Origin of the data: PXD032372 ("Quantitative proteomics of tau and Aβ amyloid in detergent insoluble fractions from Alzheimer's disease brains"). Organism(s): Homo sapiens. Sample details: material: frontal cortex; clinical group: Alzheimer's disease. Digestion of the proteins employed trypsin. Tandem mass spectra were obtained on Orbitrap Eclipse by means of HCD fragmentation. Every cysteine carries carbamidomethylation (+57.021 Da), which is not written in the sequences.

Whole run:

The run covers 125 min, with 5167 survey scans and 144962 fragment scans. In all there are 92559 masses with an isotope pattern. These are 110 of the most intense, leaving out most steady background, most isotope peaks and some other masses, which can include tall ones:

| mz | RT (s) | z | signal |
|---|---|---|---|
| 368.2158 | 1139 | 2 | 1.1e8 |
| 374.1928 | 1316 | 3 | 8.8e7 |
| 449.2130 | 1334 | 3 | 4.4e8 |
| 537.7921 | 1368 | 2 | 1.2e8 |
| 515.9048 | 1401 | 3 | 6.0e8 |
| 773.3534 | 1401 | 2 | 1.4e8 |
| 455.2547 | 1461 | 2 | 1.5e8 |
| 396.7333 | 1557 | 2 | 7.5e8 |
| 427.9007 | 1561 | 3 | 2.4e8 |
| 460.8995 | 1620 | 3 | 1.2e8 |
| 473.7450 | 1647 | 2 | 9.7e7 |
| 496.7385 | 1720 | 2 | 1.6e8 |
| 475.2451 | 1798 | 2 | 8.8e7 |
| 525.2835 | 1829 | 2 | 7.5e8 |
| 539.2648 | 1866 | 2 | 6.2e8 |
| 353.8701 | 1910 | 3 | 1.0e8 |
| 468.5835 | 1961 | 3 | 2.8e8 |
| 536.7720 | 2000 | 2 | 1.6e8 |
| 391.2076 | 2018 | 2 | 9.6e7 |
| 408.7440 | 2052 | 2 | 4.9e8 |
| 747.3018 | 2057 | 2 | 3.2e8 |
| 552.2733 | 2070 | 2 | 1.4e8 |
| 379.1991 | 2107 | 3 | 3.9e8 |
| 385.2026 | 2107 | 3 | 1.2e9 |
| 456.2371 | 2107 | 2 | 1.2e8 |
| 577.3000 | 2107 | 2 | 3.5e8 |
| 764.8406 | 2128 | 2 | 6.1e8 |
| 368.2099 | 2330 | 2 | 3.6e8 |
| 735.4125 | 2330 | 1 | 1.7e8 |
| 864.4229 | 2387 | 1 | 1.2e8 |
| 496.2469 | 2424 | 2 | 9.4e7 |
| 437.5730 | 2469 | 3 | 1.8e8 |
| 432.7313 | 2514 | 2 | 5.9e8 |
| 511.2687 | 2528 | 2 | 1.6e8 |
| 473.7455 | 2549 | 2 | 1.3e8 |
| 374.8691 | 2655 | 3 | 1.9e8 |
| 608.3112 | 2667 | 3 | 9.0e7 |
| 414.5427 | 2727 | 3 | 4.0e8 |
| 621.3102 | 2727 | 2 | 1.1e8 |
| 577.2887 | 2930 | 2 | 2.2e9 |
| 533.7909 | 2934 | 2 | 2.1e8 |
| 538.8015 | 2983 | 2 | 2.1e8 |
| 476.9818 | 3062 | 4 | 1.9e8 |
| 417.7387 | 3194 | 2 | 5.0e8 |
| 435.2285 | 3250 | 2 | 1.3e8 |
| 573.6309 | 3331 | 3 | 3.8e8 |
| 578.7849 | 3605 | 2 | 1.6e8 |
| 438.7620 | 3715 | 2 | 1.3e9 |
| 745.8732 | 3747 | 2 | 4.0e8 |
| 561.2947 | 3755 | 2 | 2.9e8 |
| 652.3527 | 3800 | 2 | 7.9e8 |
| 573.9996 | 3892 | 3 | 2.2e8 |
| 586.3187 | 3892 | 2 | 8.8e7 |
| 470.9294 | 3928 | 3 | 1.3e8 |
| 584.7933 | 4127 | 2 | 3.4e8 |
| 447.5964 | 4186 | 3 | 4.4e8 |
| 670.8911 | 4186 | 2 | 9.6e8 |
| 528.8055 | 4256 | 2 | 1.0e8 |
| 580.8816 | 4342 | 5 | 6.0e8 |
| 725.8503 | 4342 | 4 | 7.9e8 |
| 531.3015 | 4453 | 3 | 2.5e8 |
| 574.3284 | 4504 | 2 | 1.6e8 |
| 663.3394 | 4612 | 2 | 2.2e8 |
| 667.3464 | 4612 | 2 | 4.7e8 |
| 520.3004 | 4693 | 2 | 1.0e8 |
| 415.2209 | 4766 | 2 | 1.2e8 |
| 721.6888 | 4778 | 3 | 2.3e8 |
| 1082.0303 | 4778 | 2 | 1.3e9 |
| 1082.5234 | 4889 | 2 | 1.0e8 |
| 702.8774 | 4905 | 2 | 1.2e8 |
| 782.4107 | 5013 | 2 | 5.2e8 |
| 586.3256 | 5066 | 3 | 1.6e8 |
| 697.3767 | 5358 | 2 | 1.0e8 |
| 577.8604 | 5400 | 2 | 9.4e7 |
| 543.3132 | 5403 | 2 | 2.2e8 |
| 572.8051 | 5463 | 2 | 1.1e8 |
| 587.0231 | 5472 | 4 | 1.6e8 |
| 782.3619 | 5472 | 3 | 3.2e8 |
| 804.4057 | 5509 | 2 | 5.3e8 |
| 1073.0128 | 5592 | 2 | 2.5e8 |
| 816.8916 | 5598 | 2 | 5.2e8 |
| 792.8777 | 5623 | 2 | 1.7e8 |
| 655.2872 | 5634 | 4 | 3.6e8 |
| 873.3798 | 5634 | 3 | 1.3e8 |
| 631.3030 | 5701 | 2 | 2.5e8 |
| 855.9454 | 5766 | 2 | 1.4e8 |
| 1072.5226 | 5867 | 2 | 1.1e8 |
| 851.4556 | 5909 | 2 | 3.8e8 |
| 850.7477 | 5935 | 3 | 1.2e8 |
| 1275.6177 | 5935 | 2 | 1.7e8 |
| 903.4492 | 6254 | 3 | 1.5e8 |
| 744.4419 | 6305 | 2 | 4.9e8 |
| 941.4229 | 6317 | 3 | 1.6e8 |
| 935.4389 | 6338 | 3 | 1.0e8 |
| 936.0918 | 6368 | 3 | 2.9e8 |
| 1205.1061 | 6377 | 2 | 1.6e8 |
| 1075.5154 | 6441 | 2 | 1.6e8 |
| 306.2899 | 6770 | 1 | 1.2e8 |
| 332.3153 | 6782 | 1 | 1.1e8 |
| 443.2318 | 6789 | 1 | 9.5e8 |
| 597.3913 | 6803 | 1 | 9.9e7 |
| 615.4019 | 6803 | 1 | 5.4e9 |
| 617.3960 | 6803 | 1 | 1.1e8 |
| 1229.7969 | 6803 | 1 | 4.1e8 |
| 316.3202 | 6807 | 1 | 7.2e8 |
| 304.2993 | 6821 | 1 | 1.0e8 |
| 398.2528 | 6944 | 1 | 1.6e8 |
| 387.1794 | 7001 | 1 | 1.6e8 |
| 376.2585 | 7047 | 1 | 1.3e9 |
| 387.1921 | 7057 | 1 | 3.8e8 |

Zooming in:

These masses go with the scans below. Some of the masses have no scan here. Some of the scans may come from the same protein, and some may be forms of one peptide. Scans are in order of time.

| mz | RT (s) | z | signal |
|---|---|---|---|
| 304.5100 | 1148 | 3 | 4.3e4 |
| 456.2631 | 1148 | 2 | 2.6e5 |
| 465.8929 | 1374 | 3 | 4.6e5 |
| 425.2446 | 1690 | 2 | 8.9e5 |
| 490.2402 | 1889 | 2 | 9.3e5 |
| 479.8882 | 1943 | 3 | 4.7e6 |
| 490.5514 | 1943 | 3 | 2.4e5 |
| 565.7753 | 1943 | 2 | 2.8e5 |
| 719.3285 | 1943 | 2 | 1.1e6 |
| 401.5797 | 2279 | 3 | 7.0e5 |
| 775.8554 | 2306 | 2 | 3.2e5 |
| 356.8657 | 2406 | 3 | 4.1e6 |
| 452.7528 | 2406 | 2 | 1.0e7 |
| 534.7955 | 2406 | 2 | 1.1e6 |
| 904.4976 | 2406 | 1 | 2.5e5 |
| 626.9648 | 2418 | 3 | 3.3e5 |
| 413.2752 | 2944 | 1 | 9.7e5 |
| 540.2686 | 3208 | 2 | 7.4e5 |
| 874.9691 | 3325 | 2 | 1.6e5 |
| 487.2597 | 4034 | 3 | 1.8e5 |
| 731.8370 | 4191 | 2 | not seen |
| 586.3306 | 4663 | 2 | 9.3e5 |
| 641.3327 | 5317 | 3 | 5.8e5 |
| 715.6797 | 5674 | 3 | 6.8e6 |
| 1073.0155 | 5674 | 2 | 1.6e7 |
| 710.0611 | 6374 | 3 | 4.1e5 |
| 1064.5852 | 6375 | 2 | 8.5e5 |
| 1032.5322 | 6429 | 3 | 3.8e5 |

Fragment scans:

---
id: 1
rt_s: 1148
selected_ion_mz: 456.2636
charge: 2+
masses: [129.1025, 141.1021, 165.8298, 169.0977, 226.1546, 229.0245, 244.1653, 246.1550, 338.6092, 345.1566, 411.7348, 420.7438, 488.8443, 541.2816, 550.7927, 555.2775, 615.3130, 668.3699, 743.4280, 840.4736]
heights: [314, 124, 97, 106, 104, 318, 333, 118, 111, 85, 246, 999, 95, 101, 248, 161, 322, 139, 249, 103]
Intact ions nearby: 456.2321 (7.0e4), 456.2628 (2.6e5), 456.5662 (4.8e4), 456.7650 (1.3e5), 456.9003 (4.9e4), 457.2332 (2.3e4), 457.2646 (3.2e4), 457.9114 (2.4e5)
Marked peaks:
m/z 244.1653: y2 +PK
m/z 743.4280: y6
m/z 840.4736: y7 +P
m/z 420.7438: y7^2
m/z 169.0977: b2 +AP
m/z 555.2775: b5 +EKE
m/z 129.1025: y1-H2O
m/z 226.1546: y2-H2O
m/z 411.7348: y7-H2O^2
m/z 141.1021: a2
First choice: APEKEIPK (confidence 99%)

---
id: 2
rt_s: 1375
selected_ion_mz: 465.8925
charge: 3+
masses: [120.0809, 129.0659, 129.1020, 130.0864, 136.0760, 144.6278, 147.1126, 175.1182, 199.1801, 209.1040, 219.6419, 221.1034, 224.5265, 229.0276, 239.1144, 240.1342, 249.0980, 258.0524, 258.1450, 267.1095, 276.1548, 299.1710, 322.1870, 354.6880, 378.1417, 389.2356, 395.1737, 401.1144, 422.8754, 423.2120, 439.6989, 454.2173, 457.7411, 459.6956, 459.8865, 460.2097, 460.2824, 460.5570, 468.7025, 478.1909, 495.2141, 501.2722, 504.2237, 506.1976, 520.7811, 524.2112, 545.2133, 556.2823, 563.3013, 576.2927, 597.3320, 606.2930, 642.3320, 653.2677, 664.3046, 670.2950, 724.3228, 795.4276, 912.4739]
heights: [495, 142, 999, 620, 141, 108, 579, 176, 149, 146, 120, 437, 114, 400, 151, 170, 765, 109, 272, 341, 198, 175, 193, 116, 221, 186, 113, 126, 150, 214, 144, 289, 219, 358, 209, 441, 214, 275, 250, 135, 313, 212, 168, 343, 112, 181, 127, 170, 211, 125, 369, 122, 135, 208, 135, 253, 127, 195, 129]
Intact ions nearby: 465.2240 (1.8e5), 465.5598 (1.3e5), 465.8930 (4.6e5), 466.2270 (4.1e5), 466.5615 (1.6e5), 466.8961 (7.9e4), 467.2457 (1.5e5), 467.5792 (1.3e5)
Marked peaks:
m/z 147.1126: y1 +K
m/z 276.1548: y2 +E
m/z 389.2356: y3 +I
m/z 460.2824: y4 +A
m/z 597.3320: y5 +H
m/z 299.1710: y5^2
m/z 267.1095: b2 +EH
m/z 524.2112: b4 +EQ
m/z 468.7025: b7^2 +FQH
m/z 504.2237: b8^2 +A
m/z 129.1020: y1-H2O
m/z 130.0864: y1-NH3
m/z 258.1450: y2-H2O
m/z 354.6880: y6-NH3^2
m/z 556.2823: y9-H2O^2
m/z 249.0980: b2-H2O
m/z 378.1417: b3-H2O
m/z 506.1976: b4-H2O
m/z 653.2677: b5-H2O
m/z 459.6956: b7-H2O^2
m/z 495.2141: b8-H2O^2
m/z 239.1144: a2
m/z 459.8865: prec-H2O^3
m/z 460.2097: prec-NH3^3
m/z 209.1040: int HA
m/z 322.1870: int HAI
m/z 120.0809: immonium F
First choice: EHEQFQHAIEK (confidence 99%)

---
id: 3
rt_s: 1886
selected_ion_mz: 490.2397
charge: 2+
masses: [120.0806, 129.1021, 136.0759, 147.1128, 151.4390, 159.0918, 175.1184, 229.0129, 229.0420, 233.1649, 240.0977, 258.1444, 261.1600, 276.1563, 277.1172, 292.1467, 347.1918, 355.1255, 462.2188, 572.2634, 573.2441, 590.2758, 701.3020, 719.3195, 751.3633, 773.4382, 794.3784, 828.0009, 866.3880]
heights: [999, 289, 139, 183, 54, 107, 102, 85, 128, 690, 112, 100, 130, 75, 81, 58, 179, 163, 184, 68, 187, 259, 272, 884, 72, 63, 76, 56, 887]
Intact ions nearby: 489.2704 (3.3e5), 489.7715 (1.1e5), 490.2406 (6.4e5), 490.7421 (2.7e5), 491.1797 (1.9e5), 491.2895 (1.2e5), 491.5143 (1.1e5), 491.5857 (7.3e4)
Marked peaks:
m/z 147.1128: y1 +K
m/z 276.1563: y2 +E
m/z 347.1918: y3 +A
m/z 462.2188: y4 +D
m/z 590.2758: y5 +Q
m/z 719.3195: y6 +E
m/z 866.3880: y7 +F
m/z 261.1600: b2 +LF
m/z 129.1021: y1-H2O
m/z 258.1444: y2-H2O
m/z 572.2634: y5-H2O
m/z 233.1649: a2
m/z 277.1172: int FE
m/z 120.0806: immonium F
First choice: LFEQDAEK (confidence 99%)

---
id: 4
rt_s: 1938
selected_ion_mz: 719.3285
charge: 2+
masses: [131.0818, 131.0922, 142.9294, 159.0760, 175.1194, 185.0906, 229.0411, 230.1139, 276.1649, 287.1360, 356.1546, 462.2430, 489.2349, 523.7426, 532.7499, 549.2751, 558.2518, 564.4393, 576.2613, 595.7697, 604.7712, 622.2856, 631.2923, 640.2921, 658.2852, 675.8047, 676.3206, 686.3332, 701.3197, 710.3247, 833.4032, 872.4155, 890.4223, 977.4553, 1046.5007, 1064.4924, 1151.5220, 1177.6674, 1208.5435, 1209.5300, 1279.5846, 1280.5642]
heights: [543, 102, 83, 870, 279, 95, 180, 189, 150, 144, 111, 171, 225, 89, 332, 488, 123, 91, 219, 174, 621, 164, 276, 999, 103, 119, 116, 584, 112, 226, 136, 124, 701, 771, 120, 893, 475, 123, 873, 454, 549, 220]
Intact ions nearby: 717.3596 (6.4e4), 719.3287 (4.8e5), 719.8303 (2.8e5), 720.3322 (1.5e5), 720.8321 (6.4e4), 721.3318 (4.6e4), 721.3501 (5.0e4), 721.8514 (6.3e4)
Marked peaks:
m/z 175.1194: y1 +R
m/z 276.1649: y2 +T
m/z 462.2430: y3 +W
m/z 549.2751: y4 +S
m/z 686.3332: y5 +H
m/z 833.4032: y6 +F
m/z 890.4223: y7 +G
m/z 977.4553: y8 +S
m/z 489.2349: y8^2
m/z 1064.4924: y9 +S
m/z 532.7499: y9^2
m/z 1151.5220: y10 +S
m/z 576.2613: y10^2
m/z 1208.5435: y11 +G
m/z 604.7712: y11^2
m/z 1279.5846: y12 +A
m/z 640.2921: y12^2
m/z 675.8047: y13^2 +A
m/z 159.0760: b2 +SA
m/z 230.1139: b3 +A
m/z 287.1360: b4 +G
m/z 872.4155: y7-H2O
m/z 1046.5007: y9-H2O
m/z 523.7426: y9-H2O^2
m/z 595.7697: y11-H2O^2
m/z 631.2923: y12-H2O^2
m/z 356.1546: b5-H2O
m/z 131.0818: a2
m/z 710.3247: prec-H2O^2
First choice: SAAGSSSGFHSWTR (confidence 99%)

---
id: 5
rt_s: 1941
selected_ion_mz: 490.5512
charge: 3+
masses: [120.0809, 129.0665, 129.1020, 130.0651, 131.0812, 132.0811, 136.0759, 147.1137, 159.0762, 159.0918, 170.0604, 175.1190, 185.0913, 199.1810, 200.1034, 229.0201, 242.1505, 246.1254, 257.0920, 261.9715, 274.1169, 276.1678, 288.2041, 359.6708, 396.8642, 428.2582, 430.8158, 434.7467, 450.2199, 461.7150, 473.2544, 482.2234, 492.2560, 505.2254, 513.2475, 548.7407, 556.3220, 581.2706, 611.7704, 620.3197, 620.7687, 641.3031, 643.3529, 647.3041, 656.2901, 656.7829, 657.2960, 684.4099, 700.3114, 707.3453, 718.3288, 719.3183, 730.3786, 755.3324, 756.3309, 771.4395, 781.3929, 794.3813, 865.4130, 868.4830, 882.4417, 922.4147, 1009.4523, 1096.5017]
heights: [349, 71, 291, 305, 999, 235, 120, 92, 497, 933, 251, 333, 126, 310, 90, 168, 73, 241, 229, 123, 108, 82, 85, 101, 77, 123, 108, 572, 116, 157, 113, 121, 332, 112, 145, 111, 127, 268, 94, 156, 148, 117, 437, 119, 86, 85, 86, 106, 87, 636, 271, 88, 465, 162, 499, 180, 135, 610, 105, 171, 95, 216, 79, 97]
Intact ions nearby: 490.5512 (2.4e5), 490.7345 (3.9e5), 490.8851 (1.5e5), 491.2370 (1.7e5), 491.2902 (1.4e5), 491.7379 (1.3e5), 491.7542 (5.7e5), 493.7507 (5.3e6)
Against scan 4, this peptide measures about 31.99 Da heavier. The peaks in common include that scan's b2, y1 and y2. Shifted by that mass, divided by the ion's charge: scan 4's y4 to 581.2706, y5 to 718.3288, y7 to 922.4147, y8 to 1009.4523, y8^2 to 505.2254.
Marked peaks:
m/z 175.1190: y1 +R
m/z 276.1678: y2 +T
m/z 581.2706: y4 +SW(+31.99)
m/z 718.3288: y5 +H
m/z 359.6708: y5^2
m/z 922.4147: y7 +GF
m/z 461.7150: y7^2
m/z 1009.4523: y8 +S
m/z 505.2254: y8^2
m/z 1096.5017: y9 +S
m/z 548.7407: y9^2
m/z 620.7687: y11^2 +GS
m/z 656.2901: y12^2 +A
m/z 159.0762: b2 +SA
m/z 700.3114: y5-H2O
m/z 611.7704: y11-H2O^2
m/z 131.0812: a2
m/z 200.1034: int AAG
m/z 120.0809: immonium F
m/z 159.0918: immonium W
First choice: SAAGSSSGFHSW(+31.99)TR (confidence 90%)

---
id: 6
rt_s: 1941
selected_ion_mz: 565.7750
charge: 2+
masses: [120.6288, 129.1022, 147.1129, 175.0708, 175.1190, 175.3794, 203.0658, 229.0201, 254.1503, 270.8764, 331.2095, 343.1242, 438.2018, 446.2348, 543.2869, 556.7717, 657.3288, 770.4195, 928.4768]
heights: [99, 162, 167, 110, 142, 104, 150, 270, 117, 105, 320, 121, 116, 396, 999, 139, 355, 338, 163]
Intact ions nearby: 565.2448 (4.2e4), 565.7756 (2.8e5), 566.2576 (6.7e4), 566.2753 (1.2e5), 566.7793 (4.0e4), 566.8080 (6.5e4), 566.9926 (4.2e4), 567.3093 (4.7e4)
Marked peaks:
m/z 175.1190: y1 +R
m/z 331.2095: y3 +GV
m/z 446.2348: y4 +N(+0.98)
m/z 543.2869: y5 +P
m/z 657.3288: y6 +N
m/z 770.4195: y7 +L
m/z 928.4768: y9 +GT
m/z 203.0658: b2 +SD
m/z 343.1242: b4-H2O
m/z 175.0708: a2
m/z 556.7717: prec-H2O^2
First choice: SDGTLNPN(+0.98)GVR (confidence 98%)

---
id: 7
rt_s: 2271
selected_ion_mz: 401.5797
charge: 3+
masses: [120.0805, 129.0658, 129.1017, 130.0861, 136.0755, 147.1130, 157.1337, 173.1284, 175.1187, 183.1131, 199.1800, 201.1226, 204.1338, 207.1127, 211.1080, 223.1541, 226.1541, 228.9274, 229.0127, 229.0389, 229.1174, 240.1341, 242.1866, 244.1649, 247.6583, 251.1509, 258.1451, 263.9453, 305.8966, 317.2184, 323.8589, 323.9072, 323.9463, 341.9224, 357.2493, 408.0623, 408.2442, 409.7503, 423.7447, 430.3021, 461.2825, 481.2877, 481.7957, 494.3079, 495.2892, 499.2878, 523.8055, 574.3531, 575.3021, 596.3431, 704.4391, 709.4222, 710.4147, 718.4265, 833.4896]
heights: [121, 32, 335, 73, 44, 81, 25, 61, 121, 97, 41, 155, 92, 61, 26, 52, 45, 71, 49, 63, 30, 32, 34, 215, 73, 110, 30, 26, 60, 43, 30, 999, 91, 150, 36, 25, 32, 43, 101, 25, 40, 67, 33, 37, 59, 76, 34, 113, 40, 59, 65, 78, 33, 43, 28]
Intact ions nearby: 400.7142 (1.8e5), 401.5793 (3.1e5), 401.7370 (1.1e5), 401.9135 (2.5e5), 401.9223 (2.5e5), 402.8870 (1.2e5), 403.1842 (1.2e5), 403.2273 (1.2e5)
Marked peaks:
m/z 147.1130: y1 +K
m/z 244.1649: y2 +P
m/z 357.2493: y3 +I
m/z 494.3079: y4 +H
m/z 247.6583: y4^2
m/z 704.4391: y6 +PI
m/z 833.4896: y7 +E
m/z 481.2877: y8^2 +K
m/z 129.0658: b2 +GA
m/z 499.2878: b5 +LKE
m/z 596.3431: b6 +P
m/z 709.4222: b7 +I
m/z 423.7447: b8^2 +H
m/z 129.1017: y1-H2O
m/z 130.0861: y1-NH3
m/z 226.1541: y2-H2O
m/z 408.2442: y7-H2O^2
First choice: GALKEPIHIPK (confidence 99%)

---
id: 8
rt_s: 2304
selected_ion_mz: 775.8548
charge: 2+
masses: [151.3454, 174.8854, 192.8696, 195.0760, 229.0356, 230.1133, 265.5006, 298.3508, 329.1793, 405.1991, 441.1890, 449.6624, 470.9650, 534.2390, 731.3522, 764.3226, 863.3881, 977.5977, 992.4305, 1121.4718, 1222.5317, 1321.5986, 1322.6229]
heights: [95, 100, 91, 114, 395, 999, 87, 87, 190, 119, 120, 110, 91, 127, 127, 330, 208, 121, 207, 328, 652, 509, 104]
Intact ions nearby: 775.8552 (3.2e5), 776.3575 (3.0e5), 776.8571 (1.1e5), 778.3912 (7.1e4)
Marked peaks:
m/z 405.1991: y3 +EEK
m/z 534.2390: y4 +E
m/z 764.3226: y6 +TE
m/z 863.3881: y7 +V
m/z 992.4305: y8 +E
m/z 1121.4718: y9 +E
m/z 1222.5317: y10 +T
m/z 1321.5986: y11 +V
m/z 230.1133: b2 +TQ
m/z 329.1793: b3 +V
First choice: TQVTEEVTEEEEK (confidence 99%)

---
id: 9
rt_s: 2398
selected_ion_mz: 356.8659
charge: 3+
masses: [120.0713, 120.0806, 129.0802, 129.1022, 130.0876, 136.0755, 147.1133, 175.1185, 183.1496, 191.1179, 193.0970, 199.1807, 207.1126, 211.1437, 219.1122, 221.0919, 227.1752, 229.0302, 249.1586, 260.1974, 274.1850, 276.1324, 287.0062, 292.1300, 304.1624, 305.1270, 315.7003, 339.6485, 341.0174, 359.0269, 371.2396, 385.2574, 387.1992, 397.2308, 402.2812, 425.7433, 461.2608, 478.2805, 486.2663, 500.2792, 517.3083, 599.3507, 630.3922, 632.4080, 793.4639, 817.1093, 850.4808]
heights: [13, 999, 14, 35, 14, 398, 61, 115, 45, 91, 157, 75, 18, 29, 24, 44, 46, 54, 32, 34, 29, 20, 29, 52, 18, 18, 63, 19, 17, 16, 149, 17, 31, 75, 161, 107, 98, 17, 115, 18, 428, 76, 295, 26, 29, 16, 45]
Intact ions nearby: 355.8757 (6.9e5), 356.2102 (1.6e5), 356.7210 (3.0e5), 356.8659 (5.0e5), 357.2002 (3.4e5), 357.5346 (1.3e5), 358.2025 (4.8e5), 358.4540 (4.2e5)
Marked peaks:
m/z 175.1185: y1 +R
m/z 274.1850: y2 +V
m/z 402.2812: y3 +K
m/z 517.3083: y4 +D
m/z 630.3922: y5 +I
m/z 315.7003: y5^2
m/z 397.2308: y6^2 +Y
m/z 850.4808: y7 +G
m/z 425.7433: y7^2
m/z 461.2608: y8^2 +A
m/z 219.1122: b2 +FA
m/z 276.1324: b3 +G
m/z 385.2574: y3-NH3
m/z 500.2792: y4-NH3
m/z 191.1179: a2
m/z 193.0970: int GY-CO
m/z 221.0919: int GY
m/z 292.1300: int AGY
m/z 120.0806: immonium F
m/z 136.0755: immonium Y
First choice: FAGYIDKVR (confidence 99%)

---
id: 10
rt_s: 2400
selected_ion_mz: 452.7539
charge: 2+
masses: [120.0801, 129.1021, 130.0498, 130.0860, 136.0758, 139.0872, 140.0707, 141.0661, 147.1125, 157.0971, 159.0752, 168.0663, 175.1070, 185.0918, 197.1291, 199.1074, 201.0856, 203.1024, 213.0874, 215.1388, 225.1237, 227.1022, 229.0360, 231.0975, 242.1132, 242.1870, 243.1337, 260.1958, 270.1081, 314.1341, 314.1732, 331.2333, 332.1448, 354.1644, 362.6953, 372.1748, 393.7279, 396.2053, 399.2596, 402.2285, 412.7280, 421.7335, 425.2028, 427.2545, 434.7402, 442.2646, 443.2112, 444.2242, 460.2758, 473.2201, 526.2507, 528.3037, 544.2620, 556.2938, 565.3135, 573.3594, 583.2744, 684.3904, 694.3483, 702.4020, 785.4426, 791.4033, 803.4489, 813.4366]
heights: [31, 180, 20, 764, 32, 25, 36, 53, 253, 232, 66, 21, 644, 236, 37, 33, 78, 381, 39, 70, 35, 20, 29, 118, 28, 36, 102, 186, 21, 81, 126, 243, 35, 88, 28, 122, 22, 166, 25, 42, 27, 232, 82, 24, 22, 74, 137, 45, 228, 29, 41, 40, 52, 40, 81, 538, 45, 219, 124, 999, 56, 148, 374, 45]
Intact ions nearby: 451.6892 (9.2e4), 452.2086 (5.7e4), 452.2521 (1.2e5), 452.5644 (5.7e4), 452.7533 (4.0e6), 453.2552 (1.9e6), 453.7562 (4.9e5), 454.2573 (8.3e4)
Marked peaks:
m/z 147.1125: y1 +K
m/z 260.1958: y2 +L
m/z 331.2333: y3 +A
m/z 460.2758: y4 +E
m/z 573.3594: y5 +L
m/z 702.4020: y6 +E
m/z 803.4489: y7 +T
m/z 402.2285: y7^2
m/z 203.1024: b2 +TT
m/z 332.1448: b3 +E
m/z 129.1021: y1-H2O
m/z 130.0860: y1-NH3
m/z 242.1870: y2-H2O
m/z 442.2646: y4-H2O
m/z 684.3904: y6-H2O
m/z 785.4426: y7-H2O
m/z 185.0918: b2-H2O
m/z 314.1341: b3-H2O
m/z 175.1070: a2
m/z 201.0856: int EA
m/z 213.0874: int TE-H2O
m/z 215.1388: int EL-CO
m/z 225.1237: int EL-H2O
m/z 231.0975: int TE
m/z 243.1337: int EL
m/z 314.1732: int LEA
m/z 354.1644: int ELE-H2O
m/z 372.1748: int ELE
m/z 427.2545: int LEAL
m/z 443.2112: int ELEA
m/z 473.2201: int TELE
First choice: TTELEALK (confidence 99%)

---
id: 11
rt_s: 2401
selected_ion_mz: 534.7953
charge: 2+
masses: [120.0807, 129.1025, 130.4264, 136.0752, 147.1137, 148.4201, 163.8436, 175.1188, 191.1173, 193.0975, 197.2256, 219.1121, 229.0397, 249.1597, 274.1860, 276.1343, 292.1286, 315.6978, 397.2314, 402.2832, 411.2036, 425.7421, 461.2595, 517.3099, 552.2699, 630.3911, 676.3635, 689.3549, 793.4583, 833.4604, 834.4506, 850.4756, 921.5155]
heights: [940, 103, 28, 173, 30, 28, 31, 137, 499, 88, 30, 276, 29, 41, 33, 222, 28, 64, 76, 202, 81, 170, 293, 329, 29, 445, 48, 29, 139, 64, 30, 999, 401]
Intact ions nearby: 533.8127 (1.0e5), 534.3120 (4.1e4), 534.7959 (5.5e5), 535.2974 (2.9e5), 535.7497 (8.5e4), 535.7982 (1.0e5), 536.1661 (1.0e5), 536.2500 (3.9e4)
Same neutral mass as scan 9, in a different charge state and at about the same time. Shared peaks include that scan's y3, y4, y5, y5^2, y6^2, y7, y7^2 and y8^2.
Marked peaks:
m/z 175.1188: y1 +R
m/z 274.1860: y2 +V
m/z 402.2832: y3 +K
m/z 517.3099: y4 +D
m/z 630.3911: y5 +I
m/z 315.6978: y5^2
m/z 793.4583: y6 +Y
m/z 397.2314: y6^2
m/z 850.4756: y7 +G
m/z 425.7421: y7^2
m/z 921.5155: y8 +A
m/z 461.2595: y8^2
m/z 219.1121: b2 +FA
m/z 276.1343: b3 +G
m/z 833.4604: y7-NH3
m/z 191.1173: a2
m/z 292.1286: int AGY
m/z 120.0807: immonium F
m/z 136.0752: immonium Y
First choice: FAGYIDKVR (confidence 99%)

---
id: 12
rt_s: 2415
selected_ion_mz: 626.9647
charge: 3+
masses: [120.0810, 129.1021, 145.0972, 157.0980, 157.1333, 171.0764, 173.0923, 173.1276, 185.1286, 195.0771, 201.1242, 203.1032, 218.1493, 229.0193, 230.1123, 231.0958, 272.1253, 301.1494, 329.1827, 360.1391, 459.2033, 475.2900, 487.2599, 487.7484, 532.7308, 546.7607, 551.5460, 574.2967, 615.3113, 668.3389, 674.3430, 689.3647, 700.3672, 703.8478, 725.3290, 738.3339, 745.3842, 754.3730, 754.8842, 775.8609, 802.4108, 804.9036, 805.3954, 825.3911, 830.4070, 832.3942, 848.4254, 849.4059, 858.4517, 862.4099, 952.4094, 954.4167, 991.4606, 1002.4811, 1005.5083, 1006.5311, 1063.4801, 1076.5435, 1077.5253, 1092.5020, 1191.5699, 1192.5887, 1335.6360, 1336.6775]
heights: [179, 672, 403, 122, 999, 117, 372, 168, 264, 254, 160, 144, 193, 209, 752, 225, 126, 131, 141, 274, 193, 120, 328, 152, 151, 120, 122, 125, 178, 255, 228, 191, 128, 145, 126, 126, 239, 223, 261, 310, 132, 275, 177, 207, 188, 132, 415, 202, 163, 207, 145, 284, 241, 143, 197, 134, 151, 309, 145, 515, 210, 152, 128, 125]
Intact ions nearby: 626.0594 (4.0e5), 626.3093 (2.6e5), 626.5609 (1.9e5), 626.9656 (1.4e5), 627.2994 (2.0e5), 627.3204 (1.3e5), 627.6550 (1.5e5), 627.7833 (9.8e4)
Compared with scan 8, the neutral mass is about 328.18 Da heavier. The peaks in common include that scan's b2 and b3. Shifted by that mass: that scan's y4 to 862.4099 (y7 here), y6 to 1092.5020 (y9 here), y7 to 1191.5699 (y10 here).
Marked peaks:
m/z 218.1493: y2 +AK
m/z 475.2900: y4 +KE
m/z 862.4099: y7 +EEE
m/z 991.4606: y8 +E
m/z 1092.5020: y9 +T
m/z 546.7607: y9^2
m/z 1191.5699: y10 +V
m/z 725.3290: y12^2 +EE
m/z 775.8609: y13^2 +T
m/z 825.3911: y14^2 +V
m/z 230.1123: b2 +TQ
m/z 329.1827: b3 +V
m/z 129.1021: y1-H2O
m/z 201.1242: y2-NH3
m/z 360.1391: int TEE
First choice: TQVTEEVTEEEEKEAK (confidence 99%)

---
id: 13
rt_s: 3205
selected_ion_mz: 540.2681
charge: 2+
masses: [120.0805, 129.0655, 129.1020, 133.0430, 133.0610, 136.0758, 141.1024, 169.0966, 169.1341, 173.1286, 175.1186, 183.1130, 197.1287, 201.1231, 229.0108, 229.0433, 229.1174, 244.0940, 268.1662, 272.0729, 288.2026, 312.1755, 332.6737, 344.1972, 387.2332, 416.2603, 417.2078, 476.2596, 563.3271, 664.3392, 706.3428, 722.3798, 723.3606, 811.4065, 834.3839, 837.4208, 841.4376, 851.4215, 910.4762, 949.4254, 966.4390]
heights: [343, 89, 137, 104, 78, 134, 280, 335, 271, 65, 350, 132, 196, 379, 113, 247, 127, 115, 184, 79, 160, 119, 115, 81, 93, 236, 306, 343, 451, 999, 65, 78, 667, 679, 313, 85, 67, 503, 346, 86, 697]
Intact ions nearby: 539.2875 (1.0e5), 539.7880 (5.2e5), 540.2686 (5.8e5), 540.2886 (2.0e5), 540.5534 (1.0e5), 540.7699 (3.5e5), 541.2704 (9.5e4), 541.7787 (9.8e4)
Marked peaks:
m/z 175.1186: y1 +R
m/z 288.2026: y2 +L
m/z 416.2603: y3 +Q
m/z 563.3271: y4 +F
m/z 723.3606: y5 +C
m/z 851.4215: y6 +Q
m/z 966.4390: y7 +D
m/z 229.1174: b2 +LD
m/z 834.3839: y6-NH3
m/z 949.4254: y7-NH3
m/z 201.1231: a2
m/z 244.0940: int DQ
m/z 120.0805: immonium F
m/z 133.0430: immonium C(cam)
First choice: LDQCFQLR (confidence 99%)

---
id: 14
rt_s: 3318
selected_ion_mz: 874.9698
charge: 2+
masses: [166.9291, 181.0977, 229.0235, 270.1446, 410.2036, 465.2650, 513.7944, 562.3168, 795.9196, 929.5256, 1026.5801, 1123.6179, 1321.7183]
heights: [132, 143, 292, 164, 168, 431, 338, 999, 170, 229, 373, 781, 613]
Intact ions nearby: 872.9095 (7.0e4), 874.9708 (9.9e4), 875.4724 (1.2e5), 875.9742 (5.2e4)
Marked peaks:
m/z 929.5256: y9
m/z 465.2650: y9^2
m/z 1026.5801: y10 +P
m/z 513.7944: y10^2
m/z 1123.6179: y11 +P
m/z 562.3168: y11^2
m/z 1321.7183: y13 +PT
m/z 410.2036: b5-H2O
m/z 270.1446: int APT
First choice: SAPTAPTPPPPPPPATPR (confidence 60%)

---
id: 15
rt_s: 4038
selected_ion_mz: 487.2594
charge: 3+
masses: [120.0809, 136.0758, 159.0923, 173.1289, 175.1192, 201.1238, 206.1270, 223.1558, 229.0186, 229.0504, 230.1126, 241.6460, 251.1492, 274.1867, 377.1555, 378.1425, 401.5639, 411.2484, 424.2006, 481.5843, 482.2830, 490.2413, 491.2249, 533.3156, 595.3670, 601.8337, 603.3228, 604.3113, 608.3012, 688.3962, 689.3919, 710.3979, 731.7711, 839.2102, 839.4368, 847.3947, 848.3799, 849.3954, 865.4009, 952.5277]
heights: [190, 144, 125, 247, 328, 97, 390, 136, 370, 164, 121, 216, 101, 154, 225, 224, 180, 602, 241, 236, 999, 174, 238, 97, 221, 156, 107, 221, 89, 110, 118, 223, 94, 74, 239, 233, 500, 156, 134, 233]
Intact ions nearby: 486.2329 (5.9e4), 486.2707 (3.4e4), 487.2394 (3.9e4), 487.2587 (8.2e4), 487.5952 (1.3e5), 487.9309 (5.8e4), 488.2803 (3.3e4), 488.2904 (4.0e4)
Marked peaks:
m/z 175.1192: y1 +R
m/z 274.1867: y2 +V
m/z 411.2484: y3 +H
m/z 206.1270: y3^2
m/z 482.2830: y4 +A
m/z 241.6460: y4^2
m/z 595.3670: y5 +I
m/z 710.3979: y6 +D
m/z 839.4368: y7 +E
m/z 952.5277: y8 +L
m/z 533.3156: y9^2 +L
m/z 601.8337: y10^2 +H
m/z 865.4009: b7
m/z 377.1555: b3-H2O
m/z 378.1425: b3-NH3
m/z 490.2413: b4-H2O
m/z 491.2249: b4-NH3
m/z 603.3228: b5-H2O
m/z 604.3113: b5-NH3
m/z 847.3947: b7-H2O
m/z 848.3799: b7-NH3
m/z 424.2006: b7-H2O^2
m/z 230.1126: a2
m/z 481.5843: prec-NH3^3
m/z 223.1558: int HL-CO
m/z 251.1492: int HL
First choice: QEHLLEDIAHVR (confidence 99%)

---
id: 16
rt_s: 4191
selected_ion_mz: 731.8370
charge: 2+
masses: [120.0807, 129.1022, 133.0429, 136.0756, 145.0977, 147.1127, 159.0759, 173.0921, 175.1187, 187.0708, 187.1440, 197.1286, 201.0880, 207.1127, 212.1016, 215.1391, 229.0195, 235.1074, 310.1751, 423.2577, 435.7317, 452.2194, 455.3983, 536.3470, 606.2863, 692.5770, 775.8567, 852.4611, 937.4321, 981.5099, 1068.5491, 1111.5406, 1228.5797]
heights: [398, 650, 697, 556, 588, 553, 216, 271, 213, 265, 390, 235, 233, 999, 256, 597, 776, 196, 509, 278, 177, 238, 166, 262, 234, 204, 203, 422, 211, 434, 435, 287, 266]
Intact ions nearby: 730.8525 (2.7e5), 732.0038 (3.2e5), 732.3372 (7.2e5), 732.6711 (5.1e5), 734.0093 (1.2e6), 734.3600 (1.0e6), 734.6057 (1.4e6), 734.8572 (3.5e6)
Marked peaks:
m/z 147.1127: y1 +K
m/z 310.1751: y2 +Y
m/z 423.2577: y3 +L
m/z 536.3470: y4 +L
m/z 852.4611: y7 +GCV
m/z 981.5099: y8 +E
m/z 1068.5491: y9 +S
m/z 1228.5797: y10 +C
m/z 235.1074: b2 +SF
m/z 129.1022: y1-H2O
m/z 606.2863: y10-NH3^2
m/z 207.1127: a2
m/z 159.0759: int EG-CO
m/z 187.0708: int EG
m/z 120.0807: immonium F
m/z 133.0429: immonium C(cam)
m/z 136.0756: immonium Y
First choice: SFCSEGCVLLYK (confidence 99%)

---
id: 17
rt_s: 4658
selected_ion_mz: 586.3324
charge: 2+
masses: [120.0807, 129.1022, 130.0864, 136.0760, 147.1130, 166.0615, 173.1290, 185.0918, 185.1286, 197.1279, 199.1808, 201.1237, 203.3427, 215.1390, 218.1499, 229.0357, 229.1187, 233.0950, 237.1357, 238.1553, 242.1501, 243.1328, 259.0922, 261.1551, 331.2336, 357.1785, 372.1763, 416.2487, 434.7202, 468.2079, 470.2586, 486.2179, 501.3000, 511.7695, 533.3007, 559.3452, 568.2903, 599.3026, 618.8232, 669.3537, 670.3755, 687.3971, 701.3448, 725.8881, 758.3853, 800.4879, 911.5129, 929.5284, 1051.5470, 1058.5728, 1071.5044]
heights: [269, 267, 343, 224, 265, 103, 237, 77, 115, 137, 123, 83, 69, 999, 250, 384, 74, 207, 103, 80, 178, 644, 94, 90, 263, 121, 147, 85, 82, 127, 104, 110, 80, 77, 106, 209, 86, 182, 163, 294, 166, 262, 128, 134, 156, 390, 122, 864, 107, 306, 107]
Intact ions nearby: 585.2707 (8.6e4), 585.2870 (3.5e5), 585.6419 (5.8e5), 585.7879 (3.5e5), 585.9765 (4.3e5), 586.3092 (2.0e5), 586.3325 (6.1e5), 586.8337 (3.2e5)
Marked peaks:
m/z 147.1130: y1 +K
m/z 218.1499: y2 +A
m/z 331.2336: y3 +L
m/z 559.3452: y5 +DI
m/z 687.3971: y6 +Q
m/z 800.4879: y7 +L
m/z 929.5284: y8 +E
m/z 1058.5728: y9 +E
m/z 243.1328: b2 +LE
m/z 372.1763: b3 +E
m/z 129.1022: y1-H2O
m/z 130.0864: y1-NH3
m/z 201.1237: y2-NH3
m/z 670.3755: y6-NH3
m/z 911.5129: y8-H2O
m/z 215.1390: a2
m/z 185.1286: int LA
m/z 229.1187: int DI
m/z 242.1501: int LQ
m/z 259.0922: int EE
m/z 357.1785: int LQD
m/z 470.2586: int LQDI
m/z 486.2179: int ELQD
First choice: LEELQDILAK (confidence 99%)

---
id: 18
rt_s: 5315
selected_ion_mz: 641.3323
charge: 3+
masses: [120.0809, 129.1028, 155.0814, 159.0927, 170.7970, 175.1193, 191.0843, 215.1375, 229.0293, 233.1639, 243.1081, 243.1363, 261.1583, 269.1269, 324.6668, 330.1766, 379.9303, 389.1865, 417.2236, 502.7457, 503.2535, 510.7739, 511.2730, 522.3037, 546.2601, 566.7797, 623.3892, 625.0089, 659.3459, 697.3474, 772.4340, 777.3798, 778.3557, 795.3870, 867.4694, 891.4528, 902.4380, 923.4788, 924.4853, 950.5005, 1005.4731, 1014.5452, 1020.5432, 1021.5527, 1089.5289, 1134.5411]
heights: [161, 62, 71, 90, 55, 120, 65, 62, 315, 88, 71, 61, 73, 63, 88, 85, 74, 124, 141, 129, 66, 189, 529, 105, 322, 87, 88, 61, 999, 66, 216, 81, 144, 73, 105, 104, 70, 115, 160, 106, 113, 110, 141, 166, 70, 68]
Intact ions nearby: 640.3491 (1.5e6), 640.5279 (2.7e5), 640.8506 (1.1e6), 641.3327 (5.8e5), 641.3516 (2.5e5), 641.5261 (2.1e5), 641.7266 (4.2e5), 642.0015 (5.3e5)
Marked peaks:
m/z 175.1193: y1 +R
m/z 417.2236: y3 +NQ
m/z 546.2601: y4 +E
m/z 659.3459: y5 +L
m/z 330.1766: y5^2
m/z 772.4340: y6 +I
m/z 1014.5452: y8 +NQ
m/z 795.3870: b6
m/z 511.2730: b4-H2O
m/z 324.6668: b5-H2O^2
m/z 777.3798: b6-H2O
m/z 778.3557: b6-NH3
m/z 389.1865: b6-H2O^2
m/z 891.4528: b7-NH3
m/z 1005.4731: b8-NH3
m/z 502.7457: b8-H2O^2
m/z 566.7797: b9-H2O^2
m/z 215.1375: int EI-CO
m/z 243.1081: int NQ
m/z 243.1363: int EI
m/z 159.0927: immonium W
First choice: QTWIHEINQILENQR (confidence 99%)

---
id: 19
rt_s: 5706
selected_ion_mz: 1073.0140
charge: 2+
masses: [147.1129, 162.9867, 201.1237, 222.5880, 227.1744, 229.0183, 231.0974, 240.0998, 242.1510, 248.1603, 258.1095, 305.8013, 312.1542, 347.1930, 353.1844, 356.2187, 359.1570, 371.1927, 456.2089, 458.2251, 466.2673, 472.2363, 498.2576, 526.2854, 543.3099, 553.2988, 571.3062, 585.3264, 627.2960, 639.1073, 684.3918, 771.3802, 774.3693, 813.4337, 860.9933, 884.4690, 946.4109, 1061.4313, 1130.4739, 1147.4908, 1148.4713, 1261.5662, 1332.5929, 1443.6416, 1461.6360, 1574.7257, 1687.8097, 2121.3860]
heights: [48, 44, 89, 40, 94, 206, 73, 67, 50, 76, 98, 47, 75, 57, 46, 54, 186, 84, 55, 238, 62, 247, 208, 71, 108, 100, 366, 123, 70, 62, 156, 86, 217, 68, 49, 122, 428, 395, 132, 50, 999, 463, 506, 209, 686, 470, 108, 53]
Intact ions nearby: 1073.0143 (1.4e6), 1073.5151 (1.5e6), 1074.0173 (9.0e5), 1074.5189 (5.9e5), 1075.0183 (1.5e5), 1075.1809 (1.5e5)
Marked peaks:
m/z 147.1129: y1 +K
m/z 248.1603: y2 +T
m/z 498.2576: y4 +SY
m/z 627.2960: y5 +E
m/z 774.3693: y6 +F
m/z 946.4109: y8 +GD
m/z 1147.4908: y10 +SN
m/z 201.1237: b2 +VT
m/z 458.2251: b4 +EQ
m/z 571.3062: b5 +L
m/z 684.3918: b6 +I
m/z 813.4337: b7 +E
m/z 884.4690: b8 +A
m/z 1130.4739: y10-NH3
m/z 1443.6416: y13-NH3
m/z 312.1542: b3-H2O
m/z 553.2988: b5-H2O
m/z 543.3099: a5
m/z 353.1844: int EQL-H2O
m/z 356.2187: int LIE
m/z 359.1570: int TEQ
m/z 371.1927: int EQL
m/z 472.2363: int TEQL
First choice: VTEQLIEAISNGDFESYTK with an M+1 precursor (confidence 90%)

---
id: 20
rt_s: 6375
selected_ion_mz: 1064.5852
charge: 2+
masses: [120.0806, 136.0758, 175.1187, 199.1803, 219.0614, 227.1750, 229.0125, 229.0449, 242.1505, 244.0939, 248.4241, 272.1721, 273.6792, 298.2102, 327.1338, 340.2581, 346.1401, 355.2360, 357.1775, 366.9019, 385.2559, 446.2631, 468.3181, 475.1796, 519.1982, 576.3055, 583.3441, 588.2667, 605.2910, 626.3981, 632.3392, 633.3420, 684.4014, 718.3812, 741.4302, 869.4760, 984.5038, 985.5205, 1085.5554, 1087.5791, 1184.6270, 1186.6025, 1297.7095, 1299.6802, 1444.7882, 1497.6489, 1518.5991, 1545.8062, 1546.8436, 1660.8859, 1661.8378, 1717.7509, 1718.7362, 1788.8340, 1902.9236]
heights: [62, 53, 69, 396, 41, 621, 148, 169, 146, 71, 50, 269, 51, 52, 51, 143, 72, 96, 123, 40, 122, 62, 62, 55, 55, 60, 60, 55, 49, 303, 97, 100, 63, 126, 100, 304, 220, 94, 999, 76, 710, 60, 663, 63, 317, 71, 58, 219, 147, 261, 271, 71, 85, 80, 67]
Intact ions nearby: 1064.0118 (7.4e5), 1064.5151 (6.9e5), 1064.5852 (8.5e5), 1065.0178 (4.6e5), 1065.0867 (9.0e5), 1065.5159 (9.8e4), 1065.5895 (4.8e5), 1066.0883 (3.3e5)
Marked peaks:
m/z 175.1187: y1 +R
m/z 272.1721: y2 +P
m/z 385.2559: y3 +L
m/z 626.3981: y6 +AGL
m/z 741.4302: y7 +D
m/z 869.4760: y8 +Q
m/z 984.5038: y9 +D
m/z 1085.5554: y10 +T
m/z 1184.6270: y11 +V
m/z 1297.7095: y12 +L
m/z 1444.7882: y13 +F
m/z 1545.8062: y14 +T
m/z 227.1750: b2 +LL
m/z 340.2581: b3 +L
m/z 468.3181: b4 +Q
m/z 583.3441: b5 +D
m/z 684.4014: b6 +T
m/z 199.1803: a2
m/z 242.1505: int LQ
m/z 244.0939: int QD
m/z 355.2360: int LLQ
m/z 357.1775: int LQD
m/z 120.0806: immonium F
First choice: LLLQDTFLVTDQDAGLLPR (confidence 99%)

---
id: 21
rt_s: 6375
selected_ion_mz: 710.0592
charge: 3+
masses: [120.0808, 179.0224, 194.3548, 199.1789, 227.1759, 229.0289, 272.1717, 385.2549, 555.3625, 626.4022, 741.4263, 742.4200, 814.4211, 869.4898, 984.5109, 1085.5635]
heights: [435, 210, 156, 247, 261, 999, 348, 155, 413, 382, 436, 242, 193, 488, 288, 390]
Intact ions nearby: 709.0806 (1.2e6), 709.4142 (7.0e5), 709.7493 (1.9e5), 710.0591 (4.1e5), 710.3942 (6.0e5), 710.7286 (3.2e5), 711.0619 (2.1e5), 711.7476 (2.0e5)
The same neutral mass as scan 20, in a different charge state and at about the same time. Shared peaks include that scan's b2, y2, y3, y6, y7, y8, y9 and y10.
Marked peaks:
m/z 272.1717: y2 +PR
m/z 385.2549: y3 +L
m/z 555.3625: y5 +GL
m/z 626.4022: y6 +A
m/z 741.4263: y7 +D
m/z 869.4898: y8 +Q
m/z 984.5109: y9 +D
m/z 1085.5635: y10 +T
m/z 227.1759: b2 +LL
m/z 199.1789: a2
m/z 120.0808: immonium F
First choice: LLLQDTFLVTDQDAGLLPR (confidence 99%)

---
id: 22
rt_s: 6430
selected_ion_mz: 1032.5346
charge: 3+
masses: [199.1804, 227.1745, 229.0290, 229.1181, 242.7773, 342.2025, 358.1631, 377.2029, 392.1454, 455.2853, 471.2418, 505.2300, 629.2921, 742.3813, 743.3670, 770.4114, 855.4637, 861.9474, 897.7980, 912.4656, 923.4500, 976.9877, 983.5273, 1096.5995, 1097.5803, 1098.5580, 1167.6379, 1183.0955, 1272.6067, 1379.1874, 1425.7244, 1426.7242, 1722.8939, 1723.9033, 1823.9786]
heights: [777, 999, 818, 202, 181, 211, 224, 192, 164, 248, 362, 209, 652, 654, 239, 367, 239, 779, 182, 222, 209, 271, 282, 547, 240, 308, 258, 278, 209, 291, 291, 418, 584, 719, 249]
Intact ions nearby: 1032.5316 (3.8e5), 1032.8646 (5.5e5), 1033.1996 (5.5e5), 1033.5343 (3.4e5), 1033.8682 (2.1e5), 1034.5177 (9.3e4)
Marked peaks:
m/z 377.2029: y3 +TEK
m/z 629.2921: y5 +HD
m/z 742.3813: y6 +I
m/z 855.4637: y7 +I
m/z 983.5273: y8 +Q
m/z 1096.5995: y9 +L
m/z 1167.6379: y10 +A
m/z 1425.7244: y12 +EE
m/z 1722.8939: y15 +PSI
m/z 861.9474: y15^2
m/z 912.4656: y16^2 +T
m/z 976.9877: y17^2 +E
m/z 1097.5803: y19^2 +QI
m/z 1183.0955: y21^2 +GN
m/z 227.1745: b2 +IL
m/z 455.2853: b4 +LD
m/z 770.4114: b7-H2O
m/z 199.1804: a2
m/z 229.1181: int LD
m/z 342.2025: int LLD
m/z 358.1631: int LDE
m/z 392.1454: int DEF
m/z 471.2418: int LLDE
m/z 505.2300: int LDEF
m/z 1426.7242: y12 isotope
m/z 1723.9033: y15 isotope
First choice: ILLDEFGNQIETPSIEEALQIIHDTEK (confidence 99%)

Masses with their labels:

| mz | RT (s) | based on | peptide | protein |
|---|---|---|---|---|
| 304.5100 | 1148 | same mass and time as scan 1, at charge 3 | APEKEIPK | NEFH |
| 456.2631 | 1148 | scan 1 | APEKEIPK | NEFH |
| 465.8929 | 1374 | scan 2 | EHEQFQHAIEK | TRIO |
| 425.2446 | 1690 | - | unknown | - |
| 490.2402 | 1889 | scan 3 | LFEQDAEK | TRIO (or a close relative) |
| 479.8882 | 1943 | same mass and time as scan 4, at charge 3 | SAAGSSSGFHSWTR | NEFH |
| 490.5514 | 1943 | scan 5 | SAAGSSSGFHSW(+31.99)TR | NEFH |
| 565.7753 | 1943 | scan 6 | SDGTLNPN(+0.98)GVR | AACS |
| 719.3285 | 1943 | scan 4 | SAAGSSSGFHSWTR | NEFH |
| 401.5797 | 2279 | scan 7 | GALKEPIHIPK | TRIO |
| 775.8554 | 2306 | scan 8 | TQVTEEVTEEEEK | NEFH |
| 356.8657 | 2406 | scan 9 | FAGYIDKVR | NEFH |
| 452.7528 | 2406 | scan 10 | TTELEALK | NEFH |
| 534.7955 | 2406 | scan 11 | FAGYIDKVR | NEFH |
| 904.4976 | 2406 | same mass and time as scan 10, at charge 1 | TTELEALK | NEFH |
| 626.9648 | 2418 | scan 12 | TQVTEEVTEEEEKEAK | NEFH |
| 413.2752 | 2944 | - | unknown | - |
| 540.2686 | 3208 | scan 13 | LDQCFQLR | TRIO (or a close relative) |
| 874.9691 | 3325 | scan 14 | SAPTAPTPPPPPPPATPR (uncertain) | ZMYM3, if the peptide is right |
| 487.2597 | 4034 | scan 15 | QEHLLEDIAHVR | NEFH |
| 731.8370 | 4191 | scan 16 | SFCSEGCVLLYK | ZMYM3 |
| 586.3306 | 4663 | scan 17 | LEELQDILAK | TRIO |
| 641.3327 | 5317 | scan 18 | QTWIHEINQILENQR | TRIO |
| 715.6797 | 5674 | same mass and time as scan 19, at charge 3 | VTEQLIEAISNGDFESYTK with an M+1 precursor | CAMK2A |
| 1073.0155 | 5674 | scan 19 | VTEQLIEAISNGDFESYTK with an M+1 precursor | CAMK2A |
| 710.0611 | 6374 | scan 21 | LLLQDTFLVTDQDAGLLPR | TRIO |
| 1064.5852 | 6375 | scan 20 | LLLQDTFLVTDQDAGLLPR | TRIO |
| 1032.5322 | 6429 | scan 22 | ILLDEFGNQIETPSIEEALQIIHDTEK | CAMSAP2 |

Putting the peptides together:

- Scans 1, 4, 5, 8, 9, 10, 11, 12 and 15: 7 peptides of Neurofilament heavy polypeptide (NEFH, P12036). These scans cover residues 39-52, 108-116, 171-182, 329-336, 464-479 and 809-816 of its 1020 residues.
- Scans 2, 3, 7, 13, 17, 18, 20 and 21: 7 peptides of Triple functional domain protein (TRIO, O75962). These scans cover residues 234-243, 336-351, 949-959, 1599-1609, 2164-2182 and 2260-2274 of its 3097 residues. 2 of the peptides could also come from a close relative.